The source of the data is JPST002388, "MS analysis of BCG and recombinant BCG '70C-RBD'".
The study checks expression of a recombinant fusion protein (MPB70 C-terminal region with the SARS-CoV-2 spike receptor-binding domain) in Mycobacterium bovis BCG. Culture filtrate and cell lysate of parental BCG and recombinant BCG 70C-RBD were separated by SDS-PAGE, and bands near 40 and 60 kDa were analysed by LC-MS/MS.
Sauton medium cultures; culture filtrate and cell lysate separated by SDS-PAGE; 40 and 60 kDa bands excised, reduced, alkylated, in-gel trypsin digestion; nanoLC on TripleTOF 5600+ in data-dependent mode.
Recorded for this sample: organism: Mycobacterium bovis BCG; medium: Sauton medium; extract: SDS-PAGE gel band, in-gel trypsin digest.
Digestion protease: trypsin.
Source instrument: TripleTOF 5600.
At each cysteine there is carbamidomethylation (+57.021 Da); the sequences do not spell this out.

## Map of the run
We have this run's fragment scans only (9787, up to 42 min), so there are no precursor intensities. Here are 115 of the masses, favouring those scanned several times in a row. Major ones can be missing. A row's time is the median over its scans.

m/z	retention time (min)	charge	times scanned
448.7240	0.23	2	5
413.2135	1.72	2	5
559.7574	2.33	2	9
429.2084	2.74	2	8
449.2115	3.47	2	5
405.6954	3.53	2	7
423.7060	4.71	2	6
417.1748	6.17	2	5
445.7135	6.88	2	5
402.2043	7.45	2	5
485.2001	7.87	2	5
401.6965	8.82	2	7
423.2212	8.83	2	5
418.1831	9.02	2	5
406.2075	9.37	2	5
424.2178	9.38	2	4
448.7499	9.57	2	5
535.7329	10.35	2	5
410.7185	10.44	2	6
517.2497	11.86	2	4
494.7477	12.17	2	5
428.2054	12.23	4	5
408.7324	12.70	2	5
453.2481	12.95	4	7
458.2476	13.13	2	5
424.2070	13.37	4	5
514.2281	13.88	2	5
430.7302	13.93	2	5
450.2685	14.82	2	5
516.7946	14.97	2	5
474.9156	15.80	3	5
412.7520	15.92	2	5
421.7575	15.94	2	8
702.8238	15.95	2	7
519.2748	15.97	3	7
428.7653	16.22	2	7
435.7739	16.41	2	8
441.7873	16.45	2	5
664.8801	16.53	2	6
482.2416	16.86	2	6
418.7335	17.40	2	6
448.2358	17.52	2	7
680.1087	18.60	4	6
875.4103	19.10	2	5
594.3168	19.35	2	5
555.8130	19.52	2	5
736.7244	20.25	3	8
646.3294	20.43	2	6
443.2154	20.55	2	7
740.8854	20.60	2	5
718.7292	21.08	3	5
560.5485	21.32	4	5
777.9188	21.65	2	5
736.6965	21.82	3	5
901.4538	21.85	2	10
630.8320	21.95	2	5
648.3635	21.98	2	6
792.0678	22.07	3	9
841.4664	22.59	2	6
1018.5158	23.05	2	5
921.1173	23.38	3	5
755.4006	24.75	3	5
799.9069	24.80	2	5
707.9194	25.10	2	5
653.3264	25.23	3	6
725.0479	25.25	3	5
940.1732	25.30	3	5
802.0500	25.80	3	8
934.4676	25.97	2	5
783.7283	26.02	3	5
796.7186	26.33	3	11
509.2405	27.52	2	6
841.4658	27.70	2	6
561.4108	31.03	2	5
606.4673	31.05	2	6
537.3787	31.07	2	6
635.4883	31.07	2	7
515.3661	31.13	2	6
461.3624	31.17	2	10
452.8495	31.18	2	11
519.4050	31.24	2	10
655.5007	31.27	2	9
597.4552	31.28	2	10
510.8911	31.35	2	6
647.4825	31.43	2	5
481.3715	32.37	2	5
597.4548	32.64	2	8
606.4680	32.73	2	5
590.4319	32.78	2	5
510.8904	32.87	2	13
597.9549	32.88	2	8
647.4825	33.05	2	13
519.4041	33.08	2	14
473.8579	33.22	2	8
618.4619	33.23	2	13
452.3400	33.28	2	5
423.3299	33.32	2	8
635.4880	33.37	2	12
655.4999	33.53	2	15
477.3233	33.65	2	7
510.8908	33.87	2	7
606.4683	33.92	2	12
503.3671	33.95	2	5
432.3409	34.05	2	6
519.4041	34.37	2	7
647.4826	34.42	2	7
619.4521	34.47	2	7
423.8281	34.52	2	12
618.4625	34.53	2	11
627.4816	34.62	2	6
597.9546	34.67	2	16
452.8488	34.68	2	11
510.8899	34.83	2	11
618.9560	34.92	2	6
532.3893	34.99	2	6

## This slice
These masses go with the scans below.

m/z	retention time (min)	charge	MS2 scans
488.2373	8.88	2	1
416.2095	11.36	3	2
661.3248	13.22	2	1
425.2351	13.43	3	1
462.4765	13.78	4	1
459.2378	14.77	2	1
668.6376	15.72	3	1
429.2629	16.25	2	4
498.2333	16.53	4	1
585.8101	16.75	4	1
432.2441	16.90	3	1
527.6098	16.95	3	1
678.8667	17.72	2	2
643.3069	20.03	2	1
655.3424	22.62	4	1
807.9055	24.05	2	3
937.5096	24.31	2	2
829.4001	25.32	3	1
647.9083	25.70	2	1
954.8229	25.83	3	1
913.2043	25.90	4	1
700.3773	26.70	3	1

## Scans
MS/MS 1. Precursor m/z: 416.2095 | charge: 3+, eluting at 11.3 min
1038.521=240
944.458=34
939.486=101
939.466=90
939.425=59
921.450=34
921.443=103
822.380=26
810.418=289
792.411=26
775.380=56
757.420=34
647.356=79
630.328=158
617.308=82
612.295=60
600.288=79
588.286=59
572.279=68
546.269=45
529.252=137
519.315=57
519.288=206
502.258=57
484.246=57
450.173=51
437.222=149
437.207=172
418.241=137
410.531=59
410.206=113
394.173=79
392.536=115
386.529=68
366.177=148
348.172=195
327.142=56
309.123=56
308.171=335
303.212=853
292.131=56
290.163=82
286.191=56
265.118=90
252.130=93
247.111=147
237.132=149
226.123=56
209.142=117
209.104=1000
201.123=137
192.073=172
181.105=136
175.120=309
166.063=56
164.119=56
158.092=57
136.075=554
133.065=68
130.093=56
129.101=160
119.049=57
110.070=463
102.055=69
Fragment ions: {"y1 +R": 175.120, "y2 +K": 303.212, "y3 +D": 418.241, "y4 +T": 519.288, "y5 +Q": 647.356, "y6 +Y": 810.418, "y7 +E": 939.466, "y8 +V": 1038.521, "y9^2+ +H": 588.286, "y9^3+": 392.536, "b2 +AH": 209.104, "b3 +V": 308.171, "b4 +E": 437.222, "b5 +Y": 600.288, "y1-NH3": 158.092, "y2-NH3": 286.191, "y4-NH3": 502.258, "y5-NH3": 630.328, "y6-H2O": 792.411, "y7-H2O": 921.443, "b3-H2O": 290.163, "a2": 181.105, "a5": 572.279, "prec-H2O^3+": 410.206, "prec-NH3^3+": 410.531, "internal HV-CO": 209.142, "internal HV": 237.132, "internal YQ": 292.131, "internal HVE-H2O": 348.172, "internal HVE": 366.177, "imm. E": 102.055, "imm. H": 110.070, "imm. Y": 136.075}
Assignment: AHVEYQTDKR 99%

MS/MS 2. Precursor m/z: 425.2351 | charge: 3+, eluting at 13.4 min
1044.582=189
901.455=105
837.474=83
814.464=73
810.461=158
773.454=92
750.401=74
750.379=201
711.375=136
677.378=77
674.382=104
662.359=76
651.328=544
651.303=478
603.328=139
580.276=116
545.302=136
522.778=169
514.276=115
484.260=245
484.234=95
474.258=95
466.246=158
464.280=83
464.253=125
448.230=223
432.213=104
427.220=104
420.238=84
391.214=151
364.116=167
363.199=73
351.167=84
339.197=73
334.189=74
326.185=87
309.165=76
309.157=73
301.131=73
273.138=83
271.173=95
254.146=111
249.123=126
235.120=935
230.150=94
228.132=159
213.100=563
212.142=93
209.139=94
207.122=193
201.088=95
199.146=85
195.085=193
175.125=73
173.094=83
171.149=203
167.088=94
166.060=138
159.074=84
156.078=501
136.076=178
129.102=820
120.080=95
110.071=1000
Fragment ions: no ion series assigned
Assignment: unknown

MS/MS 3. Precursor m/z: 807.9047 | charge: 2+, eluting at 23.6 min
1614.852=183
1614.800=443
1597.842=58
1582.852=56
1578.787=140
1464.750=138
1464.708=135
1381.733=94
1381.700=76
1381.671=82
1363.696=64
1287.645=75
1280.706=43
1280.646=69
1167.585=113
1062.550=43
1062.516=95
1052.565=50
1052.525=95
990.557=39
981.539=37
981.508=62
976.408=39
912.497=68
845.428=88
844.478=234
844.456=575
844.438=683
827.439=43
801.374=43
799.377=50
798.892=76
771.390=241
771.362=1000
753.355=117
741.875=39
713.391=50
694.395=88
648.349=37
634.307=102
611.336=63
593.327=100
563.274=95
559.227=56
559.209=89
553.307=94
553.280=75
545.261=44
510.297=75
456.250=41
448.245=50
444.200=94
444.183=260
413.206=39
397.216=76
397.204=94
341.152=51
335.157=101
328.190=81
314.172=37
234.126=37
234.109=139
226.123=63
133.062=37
Fragment ions: {"y1 +N": 133.062, "y2 +T": 234.109, "y3 +T": 335.157, "y4 +L": 448.245, "y5 +D": 563.274, "y6 +A": 634.307, "y8 +PL": 844.438, "y9 +W[Dioxidation]": 1062.516, "y11 +PQ": 1287.645, "b3 +LVD": 328.190, "b5 +PQ": 553.307, "b6 +W[Dioxidation]": 771.362, "b8 +PL": 981.508, "b9 +A": 1052.525, "b10 +D": 1167.585, "b11 +L": 1280.646, "b12 +T": 1381.700, "y5-H2O": 545.261, "y8-NH3": 827.439, "b6-H2O": 753.355, "b12-H2O": 1363.696, "b13-H2O": 1464.750, "prec-H2O^2+": 798.892, "prec-NH3^2+": 799.377, "prec": 1614.800, "internal PQ": 226.123, "internal DPQ": 341.152, "internal PLAD": 397.216, "internal PQW[Dioxidation]": 444.183, "internal PLADL": 510.297, "internal DPQW[Dioxidation]": 559.209, "internal PLADLT": 611.336, "y8 M+1": 845.428}
Assignment: LVDPQW[Dioxidation]PLADLTTN 90%

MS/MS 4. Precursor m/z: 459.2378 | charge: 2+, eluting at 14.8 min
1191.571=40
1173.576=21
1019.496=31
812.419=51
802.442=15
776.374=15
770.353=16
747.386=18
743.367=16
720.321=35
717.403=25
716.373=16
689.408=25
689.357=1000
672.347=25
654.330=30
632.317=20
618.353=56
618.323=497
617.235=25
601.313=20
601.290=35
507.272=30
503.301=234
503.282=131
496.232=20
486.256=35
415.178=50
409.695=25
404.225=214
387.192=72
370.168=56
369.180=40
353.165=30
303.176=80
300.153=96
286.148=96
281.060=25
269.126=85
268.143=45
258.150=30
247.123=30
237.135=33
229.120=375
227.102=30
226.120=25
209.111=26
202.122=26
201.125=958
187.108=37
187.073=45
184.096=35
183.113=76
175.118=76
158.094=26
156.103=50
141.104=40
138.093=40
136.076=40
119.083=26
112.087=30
Fragment ions: {"y1 +R": 175.118, "y2 +Q": 303.176, "y3 +T": 404.225, "y4 +V": 503.301, "y5 +D": 618.323, "y6 +A": 689.357, "y7 +L": 802.442, "b2 +DL": 229.120, "b3 +A": 300.153, "b4 +D": 415.178, "b7 +VTQ": 743.367, "y1-NH3": 158.094, "y2-NH3": 286.148, "y3-NH3": 387.192, "y4-NH3": 486.256, "y5-NH3": 601.290, "y6-NH3": 672.347, "b5-H2O": 496.232, "a2": 201.125, "internal AD": 187.073, "imm. R-NH3": 112.087}
Assignment: DLADVTQR 99%

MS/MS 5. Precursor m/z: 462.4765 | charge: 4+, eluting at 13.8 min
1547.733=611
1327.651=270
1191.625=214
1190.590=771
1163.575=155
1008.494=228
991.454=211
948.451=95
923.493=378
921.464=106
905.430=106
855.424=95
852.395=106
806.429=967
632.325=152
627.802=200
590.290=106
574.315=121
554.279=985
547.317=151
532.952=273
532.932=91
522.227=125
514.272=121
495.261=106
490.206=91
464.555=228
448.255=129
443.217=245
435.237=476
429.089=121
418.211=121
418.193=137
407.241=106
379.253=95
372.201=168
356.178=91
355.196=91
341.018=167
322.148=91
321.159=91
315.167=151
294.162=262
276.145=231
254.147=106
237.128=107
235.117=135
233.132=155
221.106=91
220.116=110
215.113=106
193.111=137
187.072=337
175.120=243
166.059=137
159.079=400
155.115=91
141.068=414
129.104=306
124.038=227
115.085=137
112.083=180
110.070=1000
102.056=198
Fragment ions: {"y1 +R": 175.120, "y3 +PY": 435.237, "y7": 806.429, "y8 +D": 921.464, "y9 +S": 1008.494, "y10^2+ +V": 554.279, "y11^2+ +M[Oxidation]": 627.802, "y12^3+ +H": 464.555, "y14 +GV": 1547.733, "b2 +GE": 187.072, "y2-NH3": 321.159, "y3-NH3": 418.211, "y4-NH3": 574.315, "y9-NH3": 991.454, "y11-CH4SO": 1190.590, "y12-CH4SO": 1327.651, "a2": 159.079, "internal GVH": 294.162, "internal GGTR": 372.201, "internal LGVH": 407.241, "imm. E": 102.056, "imm. H": 110.070}
Assignment: GELGVHM[Oxidation]VSDGGTRPYR 99%

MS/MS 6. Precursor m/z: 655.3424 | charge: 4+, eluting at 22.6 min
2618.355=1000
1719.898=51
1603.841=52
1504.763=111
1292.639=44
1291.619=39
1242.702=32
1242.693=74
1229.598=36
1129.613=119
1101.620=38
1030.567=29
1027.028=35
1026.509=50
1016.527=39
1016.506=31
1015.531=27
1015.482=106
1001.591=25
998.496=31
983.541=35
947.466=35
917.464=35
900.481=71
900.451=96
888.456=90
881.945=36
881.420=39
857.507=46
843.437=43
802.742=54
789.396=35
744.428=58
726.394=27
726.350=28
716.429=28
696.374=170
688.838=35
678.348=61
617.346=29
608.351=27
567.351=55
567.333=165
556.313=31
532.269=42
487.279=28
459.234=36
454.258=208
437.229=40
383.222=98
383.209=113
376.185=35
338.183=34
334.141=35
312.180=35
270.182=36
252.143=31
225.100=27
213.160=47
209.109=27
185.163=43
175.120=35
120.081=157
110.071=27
Fragment ions: {"y1 +R": 175.120, "y2 +H": 312.180, "y3 +A": 383.209, "y4 +A": 454.258, "y5 +L": 567.333, "y6 +E": 696.374, "y7 +F": 843.437, "y8 +G": 900.481, "y9 +D": 1015.482, "y11 +DV": 1229.598, "y12^2+ +F": 688.838, "y16^2+": 881.420, "y22^3+": 802.742, "b2 +LV": 213.160, "b3 +G": 270.182, "b7": 744.428, "b8 +I": 857.507, "b10 +GS": 1001.591, "b11 +Q": 1129.613, "b12 +I": 1242.693, "b14 +FD": 1504.763, "b15 +V": 1603.841, "b17^2+ +DG": 888.456, "b19^2+ +FE": 1026.509, "y4-NH3": 437.229, "y6-H2O": 678.348, "y9-NH3": 998.496, "b7-H2O": 726.394, "b10-H2O": 983.541, "b11-H2O^2+": 556.313, "a2": 185.163, "a7": 716.429, "a11": 1101.620, "prec": 2618.355, "internal HS": 225.100, "internal GFE": 334.141, "internal LHS": 338.183, "internal IFD": 376.185, "imm. H": 110.071, "imm. F": 120.081}
Assignment: LVGLHSHIGSQIFDVDGFELAAHR 99%

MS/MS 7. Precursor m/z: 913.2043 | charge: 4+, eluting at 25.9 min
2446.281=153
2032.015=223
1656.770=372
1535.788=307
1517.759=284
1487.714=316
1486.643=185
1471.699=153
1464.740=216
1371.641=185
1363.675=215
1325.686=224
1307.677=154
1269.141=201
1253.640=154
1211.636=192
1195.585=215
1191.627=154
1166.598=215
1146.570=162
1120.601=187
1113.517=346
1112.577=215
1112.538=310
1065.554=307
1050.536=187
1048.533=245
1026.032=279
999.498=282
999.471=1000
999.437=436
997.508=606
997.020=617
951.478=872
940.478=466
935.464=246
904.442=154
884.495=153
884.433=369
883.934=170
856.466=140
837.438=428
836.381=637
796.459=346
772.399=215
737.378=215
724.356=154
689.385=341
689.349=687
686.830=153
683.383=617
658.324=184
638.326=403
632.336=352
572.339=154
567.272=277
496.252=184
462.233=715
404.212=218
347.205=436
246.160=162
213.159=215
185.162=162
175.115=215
Fragment ions: {"y1 +R": 175.115, "y2 +A": 246.160, "y3 +T": 347.205, "y4 +D": 462.233, "y6 +GI": 632.336, "y7 +G": 689.349, "y8 +M[Oxidation]": 836.381, "y9 +Y": 999.471, "y10 +I": 1112.538, "y11 +V": 1211.636, "y12 +C": 1371.641, "y13 +D": 1486.643, "y15 +GL": 1656.770, "b2 +VI": 213.159, "b12": 1120.601, "b13 +A": 1191.627, "b15 +TA": 1363.675, "b16 +T": 1464.740, "b17 +A": 1535.788, "b19^2+ +CA": 883.934, "b20^2+ +L": 940.478, "b21^2+ +L": 997.020, "b26^2+": 1269.141, "b27^2+ +I": 1325.686, "y8-CH4SO": 772.399, "y9-CH4SO": 935.464, "y19-H2O^2+": 1048.533, "b14-NH3^2+": 638.326, "b16-NH3^2+": 724.356, "b17-H2O": 1517.759, "b22-H2O": 2032.015, "b29-H2O^2+": 1471.699, "a2": 185.162, "b19^2+ M+1": 884.433, "b21^2+ M+1": 997.508}
Assignment: VIAETGAGQHGVATATACALLGLDCVIYM[Oxidation]GGIDTAR via the M+1 peak 99%

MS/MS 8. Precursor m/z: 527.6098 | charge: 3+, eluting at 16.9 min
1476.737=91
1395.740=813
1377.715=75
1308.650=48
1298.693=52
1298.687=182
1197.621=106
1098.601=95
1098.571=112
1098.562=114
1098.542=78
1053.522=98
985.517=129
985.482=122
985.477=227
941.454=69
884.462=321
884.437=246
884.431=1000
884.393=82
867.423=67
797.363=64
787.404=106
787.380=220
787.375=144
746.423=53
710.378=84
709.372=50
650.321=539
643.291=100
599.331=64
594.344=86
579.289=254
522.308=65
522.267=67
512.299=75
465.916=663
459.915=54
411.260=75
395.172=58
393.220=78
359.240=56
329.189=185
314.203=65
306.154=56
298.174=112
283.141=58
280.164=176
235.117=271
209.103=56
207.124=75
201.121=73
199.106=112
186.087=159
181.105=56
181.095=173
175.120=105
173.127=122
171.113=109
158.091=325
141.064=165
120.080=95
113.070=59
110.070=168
Fragment ions: {"y1 +R": 175.120, "y3 +FA": 393.220, "y4 +E": 522.267, "y5 +G": 579.289, "y6 +A": 650.321, "y7 +H": 787.380, "y8 +P": 884.437, "y9 +T": 985.482, "y10 +L": 1098.571, "y11 +V": 1197.621, "y11^2+": 599.331, "y12 +T": 1298.687, "y13 +P": 1395.740, "y13^3+": 465.916, "b2 +NA": 186.087, "b3 +P": 283.141, "y8-NH3": 867.423, "y13-H2O": 1377.715, "b10-NH3": 985.517, "a2": 158.091, "internal PT-CO": 171.113, "internal TV-CO": 173.127, "internal PT-H2O": 181.095, "internal HA-CO": 181.105, "internal PT": 199.106, "internal TV": 201.121, "internal PH-CO": 207.124, "internal HA": 209.103, "internal PH": 235.117, "internal PTV-H2O": 280.164, "internal PTV": 298.174, "internal PHA": 306.154, "internal TVL": 314.203, "internal HAGE": 395.172, "internal PTVL": 411.260, "imm. H": 110.070, "imm. F": 120.080}
Assignment: NAPTVLTPHAGEFAR 99%

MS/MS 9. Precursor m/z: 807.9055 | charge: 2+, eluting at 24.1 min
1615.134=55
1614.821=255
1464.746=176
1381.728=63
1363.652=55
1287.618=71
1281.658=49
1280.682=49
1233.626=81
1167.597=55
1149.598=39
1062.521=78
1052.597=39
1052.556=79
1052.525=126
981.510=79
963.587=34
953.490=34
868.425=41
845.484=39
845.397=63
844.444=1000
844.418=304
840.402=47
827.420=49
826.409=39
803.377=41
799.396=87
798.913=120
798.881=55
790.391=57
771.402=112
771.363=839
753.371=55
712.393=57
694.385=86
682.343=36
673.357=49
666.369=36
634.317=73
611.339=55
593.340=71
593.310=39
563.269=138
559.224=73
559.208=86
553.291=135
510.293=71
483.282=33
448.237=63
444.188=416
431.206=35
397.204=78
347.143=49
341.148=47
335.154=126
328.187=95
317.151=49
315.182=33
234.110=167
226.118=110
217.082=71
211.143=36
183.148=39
The same precursor as scan 3 and at about the same time. The peaks in common include scan 3's y2, y3, y4, y5, y6, y8, y9 and y11.
Fragment ions: {"y2 +TN": 234.110, "y3 +T": 335.154, "y4 +L": 448.237, "y5 +D": 563.269, "y6 +A": 634.317, "y8 +PL": 844.444, "y9 +W[Dioxidation]": 1062.521, "y11 +PQ": 1287.618, "b3 +LVD": 328.187, "b5 +PQ": 553.291, "b6 +W[Dioxidation]": 771.363, "b7 +P": 868.425, "b8 +L": 981.510, "b9 +A": 1052.556, "b10 +D": 1167.597, "b11 +L": 1280.682, "b12 +T": 1381.728, "y2-NH3": 217.082, "y3-H2O": 317.151, "y4-NH3": 431.206, "y8-H2O": 826.409, "y8-NH3": 827.420, "b6-H2O": 753.371, "b10-H2O": 1149.598, "b12-H2O": 1363.652, "b13-H2O": 1464.746, "prec-H2O^2+": 798.913, "prec-NH3^2+": 799.396, "prec": 1614.821, "internal PL-CO": 183.148, "internal PL": 211.143, "internal PQ": 226.118, "internal DPQ": 341.148, "internal QW[Dioxidation]": 347.143, "internal PLAD": 397.204, "internal PQW[Dioxidation]": 444.188, "internal PLADL": 510.293, "internal DPQW[Dioxidation]": 559.224, "internal PLADLT": 611.339}
Assignment: LVDPQW[Dioxidation]PLADLTTN 90%

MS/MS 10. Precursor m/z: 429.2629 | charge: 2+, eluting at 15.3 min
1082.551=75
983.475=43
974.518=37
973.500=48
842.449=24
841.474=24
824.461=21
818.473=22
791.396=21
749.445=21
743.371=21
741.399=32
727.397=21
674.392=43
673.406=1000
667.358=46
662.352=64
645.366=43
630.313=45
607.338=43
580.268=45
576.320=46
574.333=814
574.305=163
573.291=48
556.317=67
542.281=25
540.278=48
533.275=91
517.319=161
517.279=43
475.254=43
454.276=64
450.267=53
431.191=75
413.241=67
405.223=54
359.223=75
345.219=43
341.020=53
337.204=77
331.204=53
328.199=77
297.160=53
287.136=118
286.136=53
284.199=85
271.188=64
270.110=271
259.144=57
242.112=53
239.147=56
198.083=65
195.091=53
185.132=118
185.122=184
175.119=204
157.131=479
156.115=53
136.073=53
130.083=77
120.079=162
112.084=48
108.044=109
Fragment ions: {"y1 +R": 175.119, "y5": 517.319, "y6 +G": 574.333, "y7 +V": 673.406, "y7^2+": 337.204, "b2 +AI": 185.132, "b3 +V": 284.199, "y6-H2O": 556.317, "y7-H2O^2+": 328.199, "a2": 157.131, "internal GSAA": 287.136, "imm. R-NH3": 112.084}
Assignment: AIVGSAALR 99%

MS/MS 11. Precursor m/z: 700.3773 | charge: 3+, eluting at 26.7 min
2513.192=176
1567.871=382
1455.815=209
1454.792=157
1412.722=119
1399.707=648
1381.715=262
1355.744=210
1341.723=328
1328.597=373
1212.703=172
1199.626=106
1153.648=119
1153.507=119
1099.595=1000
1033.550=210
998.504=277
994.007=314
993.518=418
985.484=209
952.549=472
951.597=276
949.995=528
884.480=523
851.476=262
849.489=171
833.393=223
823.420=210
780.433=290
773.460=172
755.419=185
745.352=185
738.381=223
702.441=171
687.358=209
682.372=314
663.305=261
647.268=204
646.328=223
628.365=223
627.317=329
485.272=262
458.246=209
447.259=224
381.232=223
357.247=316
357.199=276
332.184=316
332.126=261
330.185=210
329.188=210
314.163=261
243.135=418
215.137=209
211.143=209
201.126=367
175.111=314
Fragment ions: {"y3 +PLK": 357.247, "y7": 780.433, "y8 +A": 851.476, "y9 +T": 952.549, "y10 +F": 1099.595, "y11 +I": 1212.703, "y12 +E": 1341.723, "y13 +L": 1454.792, "y14 +I": 1567.871, "y16^2+ +AE": 884.480, "y17^2+ +M": 949.995, "y18^2+ +S": 993.518, "b2 +LS": 201.126, "b3-H2O": 314.163, "b6-H2O": 627.317, "internal MAE": 332.126, "y18^2+ M+1": 994.007, "y13 M+1": 1455.815}
Assignment: LSMAEILEIFTATGQHPLK 99%

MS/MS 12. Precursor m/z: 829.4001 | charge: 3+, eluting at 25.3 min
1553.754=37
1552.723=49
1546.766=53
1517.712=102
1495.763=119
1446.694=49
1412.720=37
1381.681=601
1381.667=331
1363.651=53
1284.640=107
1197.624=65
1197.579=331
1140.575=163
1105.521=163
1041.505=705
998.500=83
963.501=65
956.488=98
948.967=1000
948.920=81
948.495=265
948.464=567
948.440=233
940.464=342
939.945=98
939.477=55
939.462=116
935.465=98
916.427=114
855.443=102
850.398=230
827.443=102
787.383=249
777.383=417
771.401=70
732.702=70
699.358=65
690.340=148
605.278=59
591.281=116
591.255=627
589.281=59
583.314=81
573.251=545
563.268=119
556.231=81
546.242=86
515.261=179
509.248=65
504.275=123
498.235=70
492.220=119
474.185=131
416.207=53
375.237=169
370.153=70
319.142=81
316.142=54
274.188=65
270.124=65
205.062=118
Fragment ions: {"y2 +VR": 274.188, "y3 +T": 375.237, "y4 +E": 504.275, "y5 +W": 690.340, "y6 +S": 777.383, "y7 +Y": 940.464, "y8 +T": 1041.505, "y9 +V": 1140.575, "y10 +G": 1197.579, "y11 +S": 1284.640, "y12 +P": 1381.681, "y13 +N": 1495.763, "y14 +G": 1552.723, "y15^2+ +F": 850.398, "y17^2+ +PV": 948.464, "y19^3+ +TV": 699.358, "b2 +GM[Oxidation]": 205.062, "b5 +WTV": 591.255, "b7 +PV": 787.383, "b10 +FGN": 1105.521, "b15": 1546.766, "y12-H2O": 1363.651, "y17-H2O^2+": 939.462, "y17-NH3^2+": 939.945, "b4-H2O": 474.185, "b5-H2O": 573.251, "b8-H2O": 916.427, "a5": 563.268, "internal FGN": 319.142, "internal PVFGN": 515.261, "y17^2+ M+1": 948.967}
Assignment: GM[Oxidation]WTVPVFGNPSGVTYSWETVR 99%

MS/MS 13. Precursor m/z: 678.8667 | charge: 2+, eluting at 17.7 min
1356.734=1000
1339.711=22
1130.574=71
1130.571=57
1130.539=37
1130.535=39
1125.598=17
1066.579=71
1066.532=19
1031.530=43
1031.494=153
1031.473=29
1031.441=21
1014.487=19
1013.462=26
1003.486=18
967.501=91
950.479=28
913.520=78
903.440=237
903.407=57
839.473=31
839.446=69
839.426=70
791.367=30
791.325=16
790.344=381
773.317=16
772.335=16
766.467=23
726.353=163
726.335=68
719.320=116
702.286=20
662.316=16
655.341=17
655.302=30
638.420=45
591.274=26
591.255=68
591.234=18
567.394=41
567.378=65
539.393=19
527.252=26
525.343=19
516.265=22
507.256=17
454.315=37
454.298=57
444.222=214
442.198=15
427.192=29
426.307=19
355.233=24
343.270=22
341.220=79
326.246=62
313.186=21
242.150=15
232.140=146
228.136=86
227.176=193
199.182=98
Fragment ions: {"y2 +GR": 232.140, "y4 +PD": 444.222, "y5 +M[Oxidation]": 591.255, "y6 +Q": 719.320, "y7 +A": 790.344, "y8 +I": 903.440, "y9 +Q": 1031.494, "y9^2+": 516.265, "y10 +V": 1130.571, "b2 +IL": 227.176, "b3 +V": 326.246, "b4 +Q": 454.298, "b5 +I": 567.394, "b6 +A": 638.420, "b7 +Q": 766.467, "b8 +M[Oxidation]": 913.520, "b10 +PD": 1125.598, "y4-NH3": 427.192, "y5-CH4SO": 527.252, "y6-NH3": 702.286, "y7-CH4SO": 726.353, "y7-H2O": 772.335, "y7-NH3": 773.317, "y8-CH4SO": 839.446, "y9-CH4SO": 967.501, "y9-H2O": 1013.462, "y9-NH3": 1014.487, "y9-H2O^2+": 507.256, "y10-CH4SO": 1066.579, "a2": 199.182, "a4": 426.307, "a5": 539.393, "prec": 1356.734, "internal VQ": 228.136, "internal QI": 242.150, "internal QIA": 313.186, "internal LVQ": 341.220}
Assignment: ILVQIAQM[Oxidation]PDGR 99%

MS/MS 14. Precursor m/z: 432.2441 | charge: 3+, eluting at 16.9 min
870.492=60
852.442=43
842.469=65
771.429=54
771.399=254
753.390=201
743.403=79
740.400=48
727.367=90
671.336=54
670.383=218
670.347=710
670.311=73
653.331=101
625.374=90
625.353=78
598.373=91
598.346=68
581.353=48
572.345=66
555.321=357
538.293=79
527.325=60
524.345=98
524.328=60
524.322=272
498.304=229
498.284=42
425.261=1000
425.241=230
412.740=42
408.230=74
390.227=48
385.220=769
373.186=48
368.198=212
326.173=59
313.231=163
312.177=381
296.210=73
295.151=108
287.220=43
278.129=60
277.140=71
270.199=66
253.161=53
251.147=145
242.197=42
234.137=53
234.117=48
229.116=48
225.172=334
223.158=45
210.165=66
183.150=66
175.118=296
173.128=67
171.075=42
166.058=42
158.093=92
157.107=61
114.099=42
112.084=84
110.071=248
Fragment ions: {"y1 +R": 175.118, "y2 +H": 312.177, "y3 +L": 425.261, "y4 +V": 524.328, "y5 +T": 625.374, "y6 +D": 740.400, "b2 +RI": 270.199, "b3 +D": 385.220, "b4 +L": 498.304, "b5 +G": 555.321, "b6 +D": 670.347, "b7 +T": 771.399, "y1-H2O": 157.107, "y1-NH3": 158.093, "y2-NH3": 295.151, "y3-NH3": 408.230, "b2-NH3": 253.161, "b3-NH3": 368.198, "b5-NH3": 538.293, "b6-NH3": 653.331, "b7-H2O": 753.390, "b8-H2O": 852.442, "a2": 242.197, "a5": 527.325, "a7": 743.403, "internal LH-CO": 223.158, "internal ID": 229.116, "internal LH": 251.147, "imm. H": 110.071, "imm. R-NH3": 112.084}
Assignment: RIDLGDTVLHR 99%

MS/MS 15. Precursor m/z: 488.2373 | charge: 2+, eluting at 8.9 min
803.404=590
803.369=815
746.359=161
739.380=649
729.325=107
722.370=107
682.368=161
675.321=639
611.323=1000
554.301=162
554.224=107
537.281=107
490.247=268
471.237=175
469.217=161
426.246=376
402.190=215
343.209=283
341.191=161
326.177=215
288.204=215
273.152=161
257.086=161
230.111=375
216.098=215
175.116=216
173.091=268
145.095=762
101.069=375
Fragment ions: {"y1 +R": 175.116, "y3 +PA": 343.209, "y4 +M[Oxidation]": 490.247, "y6 +GQ": 675.321, "y7 +A": 746.359, "y8 +G": 803.369, "y8^2+": 402.190, "b2 +TA": 173.091, "b3 +G": 230.111, "y3-NH3": 326.177, "y4-CH4SO": 426.246, "y5-CH4SO": 554.301, "y6-CH4SO": 611.323, "y7-CH4SO": 682.368, "y7-NH3": 729.325, "y8-CH4SO": 739.380, "b6-NH3": 469.217, "a2": 145.095, "imm. Q": 101.069}
Assignment: TAGAGQM[Oxidation]PAR 99%

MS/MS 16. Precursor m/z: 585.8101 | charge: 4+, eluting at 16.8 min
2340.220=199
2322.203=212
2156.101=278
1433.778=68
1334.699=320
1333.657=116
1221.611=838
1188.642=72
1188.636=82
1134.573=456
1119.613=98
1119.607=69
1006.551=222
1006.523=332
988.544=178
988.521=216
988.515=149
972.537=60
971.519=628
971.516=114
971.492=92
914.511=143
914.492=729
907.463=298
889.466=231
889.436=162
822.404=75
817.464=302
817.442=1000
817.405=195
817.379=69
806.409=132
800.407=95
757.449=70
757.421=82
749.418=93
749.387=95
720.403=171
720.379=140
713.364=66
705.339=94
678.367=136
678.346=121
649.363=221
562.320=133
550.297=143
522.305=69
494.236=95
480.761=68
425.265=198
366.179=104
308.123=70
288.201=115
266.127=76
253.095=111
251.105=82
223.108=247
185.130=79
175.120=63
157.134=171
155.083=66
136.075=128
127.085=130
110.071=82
Fragment ions: {"y1 +R": 175.120, "y2 +L": 288.201, "y3 +H": 425.265, "y4 +H": 562.320, "y5 +S": 649.363, "y6 +A": 720.379, "y7 +P": 817.442, "y8 +P": 914.492, "y9 +G": 971.516, "y10 +Y": 1134.573, "y11 +S": 1221.611, "y12 +I": 1334.699, "y13 +V": 1433.778, "y20": 2156.101, "b2 +AI": 185.130, "b5 +LDH": 550.297, "b6 +Q": 678.367, "b7 +A": 749.387, "b8 +G": 806.409, "b9 +T": 907.463, "b10 +V": 1006.523, "b11 +I": 1119.613, "y7-NH3": 800.407, "b9-H2O": 889.466, "b10-H2O": 988.521, "b12-H2O": 1188.636, "b14-NH3^2+": 705.339, "a2": 157.134, "a5": 522.305, "prec": 2340.220, "internal GP-CO": 127.085, "internal GP": 155.083, "internal SY-CO": 223.108, "internal SY": 251.105, "internal DH": 253.095, "internal HQ": 266.127, "internal SYG": 308.123, "internal LDH": 366.179, "internal LDHQ": 494.236, "imm. H": 110.071, "imm. Y": 136.075}
Assignment: AILDHQAGTVISYGPPASHHLR 99%

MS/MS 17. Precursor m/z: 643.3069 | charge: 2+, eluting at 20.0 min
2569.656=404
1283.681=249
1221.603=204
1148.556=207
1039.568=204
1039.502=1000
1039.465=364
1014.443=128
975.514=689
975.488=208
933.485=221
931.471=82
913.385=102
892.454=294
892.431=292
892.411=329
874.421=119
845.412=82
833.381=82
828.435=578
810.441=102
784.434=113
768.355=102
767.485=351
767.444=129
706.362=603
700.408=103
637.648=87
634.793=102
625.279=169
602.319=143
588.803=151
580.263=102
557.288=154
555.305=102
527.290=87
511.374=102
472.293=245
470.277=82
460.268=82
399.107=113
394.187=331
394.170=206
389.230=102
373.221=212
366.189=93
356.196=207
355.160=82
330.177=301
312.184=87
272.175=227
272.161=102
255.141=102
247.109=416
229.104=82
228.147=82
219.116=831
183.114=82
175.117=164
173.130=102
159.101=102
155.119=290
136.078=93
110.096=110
Fragment ions: {"y1 +R": 175.117, "y2 +P": 272.175, "y3 +T": 373.221, "y4 +V": 472.293, "y6 +SM[Oxidation]": 706.362, "y7 +W": 892.431, "y8 +F": 1039.502, "b2 +M[Oxidation]V": 247.109, "b3 +F": 394.187, "b4 +W": 580.263, "b7 +SM[Oxidation]V": 913.385, "b8 +T": 1014.443, "y2-NH3": 255.141, "y3-NH3": 356.196, "y5-NH3": 602.319, "y7-CH4SO": 828.435, "y7-H2O": 874.421, "y8-CH4SO": 975.514, "b2-CH4SO": 183.114, "b2-H2O": 229.104, "b3-CH4SO": 330.177, "a2": 219.116, "a3": 366.189, "prec-NH3^2+": 634.793}
Assignment: M[Oxidation]VFWSM[Oxidation]VTPR 99%

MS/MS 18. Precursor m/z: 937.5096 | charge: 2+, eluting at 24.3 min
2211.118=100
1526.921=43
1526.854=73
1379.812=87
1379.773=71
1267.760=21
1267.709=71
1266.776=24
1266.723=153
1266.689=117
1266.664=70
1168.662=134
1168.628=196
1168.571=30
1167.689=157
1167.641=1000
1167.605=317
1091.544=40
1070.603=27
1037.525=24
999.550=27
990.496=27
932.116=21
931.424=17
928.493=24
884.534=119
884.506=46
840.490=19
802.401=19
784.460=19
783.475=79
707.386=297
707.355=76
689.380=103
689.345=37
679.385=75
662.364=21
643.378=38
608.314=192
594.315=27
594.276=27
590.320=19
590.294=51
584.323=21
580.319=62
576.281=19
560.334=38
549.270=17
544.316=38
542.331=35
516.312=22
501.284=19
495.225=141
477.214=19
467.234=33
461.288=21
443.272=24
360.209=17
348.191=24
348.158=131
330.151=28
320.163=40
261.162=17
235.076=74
Fragment ions: {"y4": 516.312, "y7 +PGI": 783.475, "y8 +T": 884.534, "y9 +D": 999.550, "y10 +A": 1070.603, "y11 +P": 1167.641, "y11^2+": 584.323, "y12 +V": 1266.689, "y13 +I": 1379.773, "y14 +F": 1526.854, "b2 +M[Oxidation]S": 235.076, "b3 +L": 348.158, "b4 +F": 495.225, "b5 +I": 608.314, "b6 +V": 707.386, "b9 +PAD": 990.496, "b10 +T": 1091.544, "b3-H2O": 330.151, "b4-H2O": 477.214, "b5-CH4SO": 544.316, "b5-H2O": 590.294, "b6-CH4SO": 643.378, "b6-H2O": 689.380, "a3": 320.163, "a4": 467.234, "a5": 580.319, "a6": 679.385, "prec-H2O^2+": 928.493, "internal LF": 261.162, "internal SLF": 348.191, "y11 M+1": 1168.628, "y12 M+1": 1267.709}
Assignment: M[Oxidation]SLFIVPADTPGIEIVR 99%

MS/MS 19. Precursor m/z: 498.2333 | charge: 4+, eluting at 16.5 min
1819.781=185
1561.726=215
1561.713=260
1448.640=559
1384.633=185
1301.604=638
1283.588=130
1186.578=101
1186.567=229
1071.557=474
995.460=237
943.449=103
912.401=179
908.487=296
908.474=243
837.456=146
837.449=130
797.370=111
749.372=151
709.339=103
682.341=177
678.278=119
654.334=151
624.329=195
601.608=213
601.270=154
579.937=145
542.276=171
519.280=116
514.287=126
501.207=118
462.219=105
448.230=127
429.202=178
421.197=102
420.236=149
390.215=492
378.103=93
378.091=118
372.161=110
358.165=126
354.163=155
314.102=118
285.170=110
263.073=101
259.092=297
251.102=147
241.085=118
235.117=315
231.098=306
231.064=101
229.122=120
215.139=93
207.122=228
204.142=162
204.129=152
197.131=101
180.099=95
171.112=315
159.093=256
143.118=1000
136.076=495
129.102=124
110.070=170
Fragment ions: {"y3 +WGK": 390.215, "y5 +PH": 624.329, "y7 +GR": 837.449, "y8 +A": 908.487, "y9 +Y": 1071.557, "y10 +D": 1186.578, "y11 +D": 1301.604, "y12 +M[Oxidation]": 1448.640, "y13 +I": 1561.726, "y15 +EE": 1819.781, "b2 +AV": 171.112, "b4 +EE": 429.202, "b5 +I": 542.276, "y1-H2O": 129.102, "y11-H2O": 1283.588, "y12-CH4SO": 1384.633, "a2": 143.118, "a5": 514.287, "prec^2+": 995.460, "internal PH-CO": 207.122, "internal VE": 229.122, "internal DD": 231.064, "internal EE-CO": 231.098, "internal PH": 235.117, "internal EE-H2O": 241.085, "internal EE": 259.092, "internal M[Oxidation]D": 263.073, "internal AGR": 285.170, "internal VEE": 358.165, "internal M[Oxidation]DD": 378.103, "internal PHW": 421.197, "internal YAGR": 448.230, "imm. H": 110.070, "imm. Y": 136.076, "imm. W": 159.093}
Assignment: AVEEIM[Oxidation]DDYAGRPHWGK 99%

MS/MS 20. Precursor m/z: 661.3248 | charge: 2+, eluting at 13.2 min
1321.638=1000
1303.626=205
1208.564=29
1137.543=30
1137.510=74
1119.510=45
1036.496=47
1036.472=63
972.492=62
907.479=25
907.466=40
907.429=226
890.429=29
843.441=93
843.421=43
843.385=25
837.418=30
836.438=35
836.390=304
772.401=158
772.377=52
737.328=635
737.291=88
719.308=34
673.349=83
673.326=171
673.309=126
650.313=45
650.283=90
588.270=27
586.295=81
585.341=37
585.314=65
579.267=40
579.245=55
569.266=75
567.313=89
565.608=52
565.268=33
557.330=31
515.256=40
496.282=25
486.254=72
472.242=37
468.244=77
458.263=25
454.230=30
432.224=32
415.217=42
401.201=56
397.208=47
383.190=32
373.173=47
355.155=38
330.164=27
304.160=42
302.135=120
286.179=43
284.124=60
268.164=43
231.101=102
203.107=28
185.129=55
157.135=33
Fragment ions: {"y2 +ER": 304.160, "y3 +Q": 432.224, "y4 +M[Oxidation]": 579.245, "y5 +A": 650.283, "y6 +S": 737.328, "y7 +V": 836.390, "y8 +A": 907.429, "y8^2+": 454.230, "y9 +E": 1036.472, "y10 +T": 1137.510, "y10^2+": 569.266, "y11 +A": 1208.564, "b2 +LA": 185.129, "b3 +T": 286.179, "b4 +E": 415.217, "b5 +A": 486.254, "b6 +V": 585.314, "b9 +SAM[Oxidation]": 890.429, "y4-CH4SO": 515.256, "y5-CH4SO": 586.295, "y6-CH4SO": 673.326, "y6-H2O": 719.308, "y7-CH4SO": 772.401, "y8-CH4SO": 843.421, "y10-H2O": 1119.510, "b3-H2O": 268.164, "b4-H2O": 397.208, "b5-H2O": 468.244, "b6-H2O": 567.313, "a2": 157.135, "a5": 458.263, "a6": 557.330, "prec": 1321.638, "internal TE": 231.101, "internal ATE-H2O": 284.124, "internal ATE": 302.135, "internal ATEA": 373.173, "internal TEAV": 401.201}
Assignment: LATEAVSAM[Oxidation]QER 99%

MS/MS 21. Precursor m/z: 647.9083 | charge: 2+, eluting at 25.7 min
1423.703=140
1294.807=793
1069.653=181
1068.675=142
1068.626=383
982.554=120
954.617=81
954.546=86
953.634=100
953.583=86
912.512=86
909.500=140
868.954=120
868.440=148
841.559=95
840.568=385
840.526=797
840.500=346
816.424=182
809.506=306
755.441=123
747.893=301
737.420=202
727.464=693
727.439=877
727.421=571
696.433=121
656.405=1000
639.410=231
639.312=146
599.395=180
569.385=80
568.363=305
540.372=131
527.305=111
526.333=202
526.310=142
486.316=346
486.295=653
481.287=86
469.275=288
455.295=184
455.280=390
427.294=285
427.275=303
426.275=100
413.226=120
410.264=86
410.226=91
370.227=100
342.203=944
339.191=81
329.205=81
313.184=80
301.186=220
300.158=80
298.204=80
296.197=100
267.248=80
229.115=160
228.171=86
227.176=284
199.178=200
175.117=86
Fragment ions: {"y1 +R": 175.117, "y4 +PTL": 486.295, "y5 +I": 599.395, "y6 +G": 656.405, "y7 +A": 727.439, "y8 +I": 840.526, "y9 +L": 953.634, "y10 +D": 1068.626, "b2 +LL": 227.176, "b3 +D": 342.203, "b4 +L": 455.280, "b5 +I": 568.363, "b6 +A": 639.410, "b7 +G": 696.433, "b8 +I": 809.506, "y4-NH3": 469.275, "y10-NH3^2+": 526.310, "a2": 199.178, "a4": 427.294, "a5": 540.372, "prec": 1294.807, "internal LD": 229.115}
Assignment: LLDLIAGIPTLR 99%

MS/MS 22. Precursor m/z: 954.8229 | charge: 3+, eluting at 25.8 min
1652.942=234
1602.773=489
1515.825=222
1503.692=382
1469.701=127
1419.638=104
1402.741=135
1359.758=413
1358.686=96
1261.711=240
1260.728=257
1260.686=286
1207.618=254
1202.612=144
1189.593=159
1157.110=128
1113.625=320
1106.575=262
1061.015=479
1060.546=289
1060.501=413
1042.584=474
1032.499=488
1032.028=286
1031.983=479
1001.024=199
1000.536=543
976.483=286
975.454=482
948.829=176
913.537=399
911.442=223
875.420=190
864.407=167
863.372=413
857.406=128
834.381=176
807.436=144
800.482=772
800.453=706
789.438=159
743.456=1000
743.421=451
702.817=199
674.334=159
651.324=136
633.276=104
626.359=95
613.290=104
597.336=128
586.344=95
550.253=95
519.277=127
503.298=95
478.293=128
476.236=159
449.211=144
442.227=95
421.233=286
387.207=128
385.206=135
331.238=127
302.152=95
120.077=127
Fragment ions: {"y3 +ALK": 331.238, "y4 +F": 478.293, "y7 +PPA": 743.456, "y8 +G": 800.453, "y9 +L": 913.537, "y10 +E": 1042.584, "y11 +A": 1113.625, "y12 +F": 1260.686, "y13 +V": 1359.758, "y15 +GV": 1515.825, "y16 +H": 1652.942, "y19^2+ +PSY": 1000.536, "y21^2+ +PD": 1106.575, "y22^2+ +T": 1157.110, "y23^2+ +T": 1207.618, "b3 +FPG": 302.152, "b4 +F": 449.211, "b5 +T": 550.253, "b6 +T": 651.324, "b8 +PD": 863.372, "b13^2+": 702.817, "b14 +V": 1503.692, "b15 +V": 1602.773, "b16^2+ +F": 875.420, "b18^2+ +AE": 975.454, "b19^2+ +L": 1031.983, "b20^2+ +G": 1060.501, "b26^2+": 1358.686, "a1": 120.077, "prec-H2O^3+": 948.829, "internal PAFA": 387.207, "internal PPAFAL": 597.336, "y19^2+ M+1": 1001.024, "b19^2+ M+1": 1032.499, "b20^2+ M+1": 1061.015}
Assignment: FPGFTTPDPSYHGVVFAELGPPAFALK 98%

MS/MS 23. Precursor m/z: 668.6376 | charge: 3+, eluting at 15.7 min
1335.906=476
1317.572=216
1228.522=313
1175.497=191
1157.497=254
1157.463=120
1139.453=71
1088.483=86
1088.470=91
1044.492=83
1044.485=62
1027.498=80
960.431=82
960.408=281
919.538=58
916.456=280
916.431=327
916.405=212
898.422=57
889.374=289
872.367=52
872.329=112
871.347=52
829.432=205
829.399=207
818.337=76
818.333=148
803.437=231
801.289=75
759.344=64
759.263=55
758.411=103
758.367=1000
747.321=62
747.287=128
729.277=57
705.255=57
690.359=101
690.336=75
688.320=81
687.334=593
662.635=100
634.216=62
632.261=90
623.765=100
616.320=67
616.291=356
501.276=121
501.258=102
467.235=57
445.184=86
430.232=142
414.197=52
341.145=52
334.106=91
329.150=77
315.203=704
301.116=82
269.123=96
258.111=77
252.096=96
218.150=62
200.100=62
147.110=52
Fragment ions: {"y1 +K": 147.110, "y2 +A": 218.150, "y3 +P": 315.203, "y4 +D": 430.232, "y5 +A": 501.258, "y6 +D": 616.291, "y7 +A": 687.334, "y8 +A": 758.367, "y9 +A": 829.399, "y10 +S": 916.431, "y11 +Q": 1044.492, "b4": 414.197, "b6 +AM[Oxidation]": 632.261, "b7 +D": 747.287, "b8 +A": 818.337, "b9 +A": 889.374, "b10 +A": 960.408, "b11 +Q": 1088.470, "b12 +S": 1175.497, "b14 +AA": 1317.572, "y10-H2O": 898.422, "b5-H2O": 467.235, "b7-H2O": 729.277, "b8-NH3": 801.289, "b9-H2O": 871.347, "b9-NH3": 872.329, "b12-H2O": 1157.497, "b13-H2O": 1228.522, "prec-H2O^3+": 662.635, "internal AQ": 200.100, "internal DAA": 258.111, "internal AND": 301.116, "internal DAAA": 329.150, "internal DAM[Oxidation]": 334.106}
Assignment: LANDAM[Oxidation]DAAAQSAAADADPAK 99%

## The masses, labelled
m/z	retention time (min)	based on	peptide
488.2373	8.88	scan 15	TAGAGQM[Oxidation]PAR
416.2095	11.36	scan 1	AHVEYQTDKR
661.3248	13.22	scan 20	LATEAVSAM[Oxidation]QER
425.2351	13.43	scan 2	no label
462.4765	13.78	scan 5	GELGVHM[Oxidation]VSDGGTRPYR
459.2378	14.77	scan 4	DLADVTQR
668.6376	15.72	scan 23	LANDAM[Oxidation]DAAAQSAAADADPAK
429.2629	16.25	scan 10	AIVGSAALR
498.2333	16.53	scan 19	AVEEIM[Oxidation]DDYAGRPHWGK
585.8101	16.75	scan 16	AILDHQAGTVISYGPPASHHLR
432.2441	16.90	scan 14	RIDLGDTVLHR
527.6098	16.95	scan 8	NAPTVLTPHAGEFAR
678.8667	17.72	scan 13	ILVQIAQM[Oxidation]PDGR
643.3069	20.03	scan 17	M[Oxidation]VFWSM[Oxidation]VTPR
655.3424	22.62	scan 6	LVGLHSHIGSQIFDVDGFELAAHR
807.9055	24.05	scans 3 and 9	LVDPQW[Dioxidation]PLADLTTN
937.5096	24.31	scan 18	M[Oxidation]SLFIVPADTPGIEIVR
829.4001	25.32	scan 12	GM[Oxidation]WTVPVFGNPSGVTYSWETVR
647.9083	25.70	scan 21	LLDLIAGIPTLR
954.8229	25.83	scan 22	FPGFTTPDPSYHGVVFAELGPPAFALK
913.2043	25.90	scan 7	VIAETGAGQHGVATATACALLGLDCVIYM[Oxidation]GGIDTAR via the M+1 peak
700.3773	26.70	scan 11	LSMAEILEIFTATGQHPLK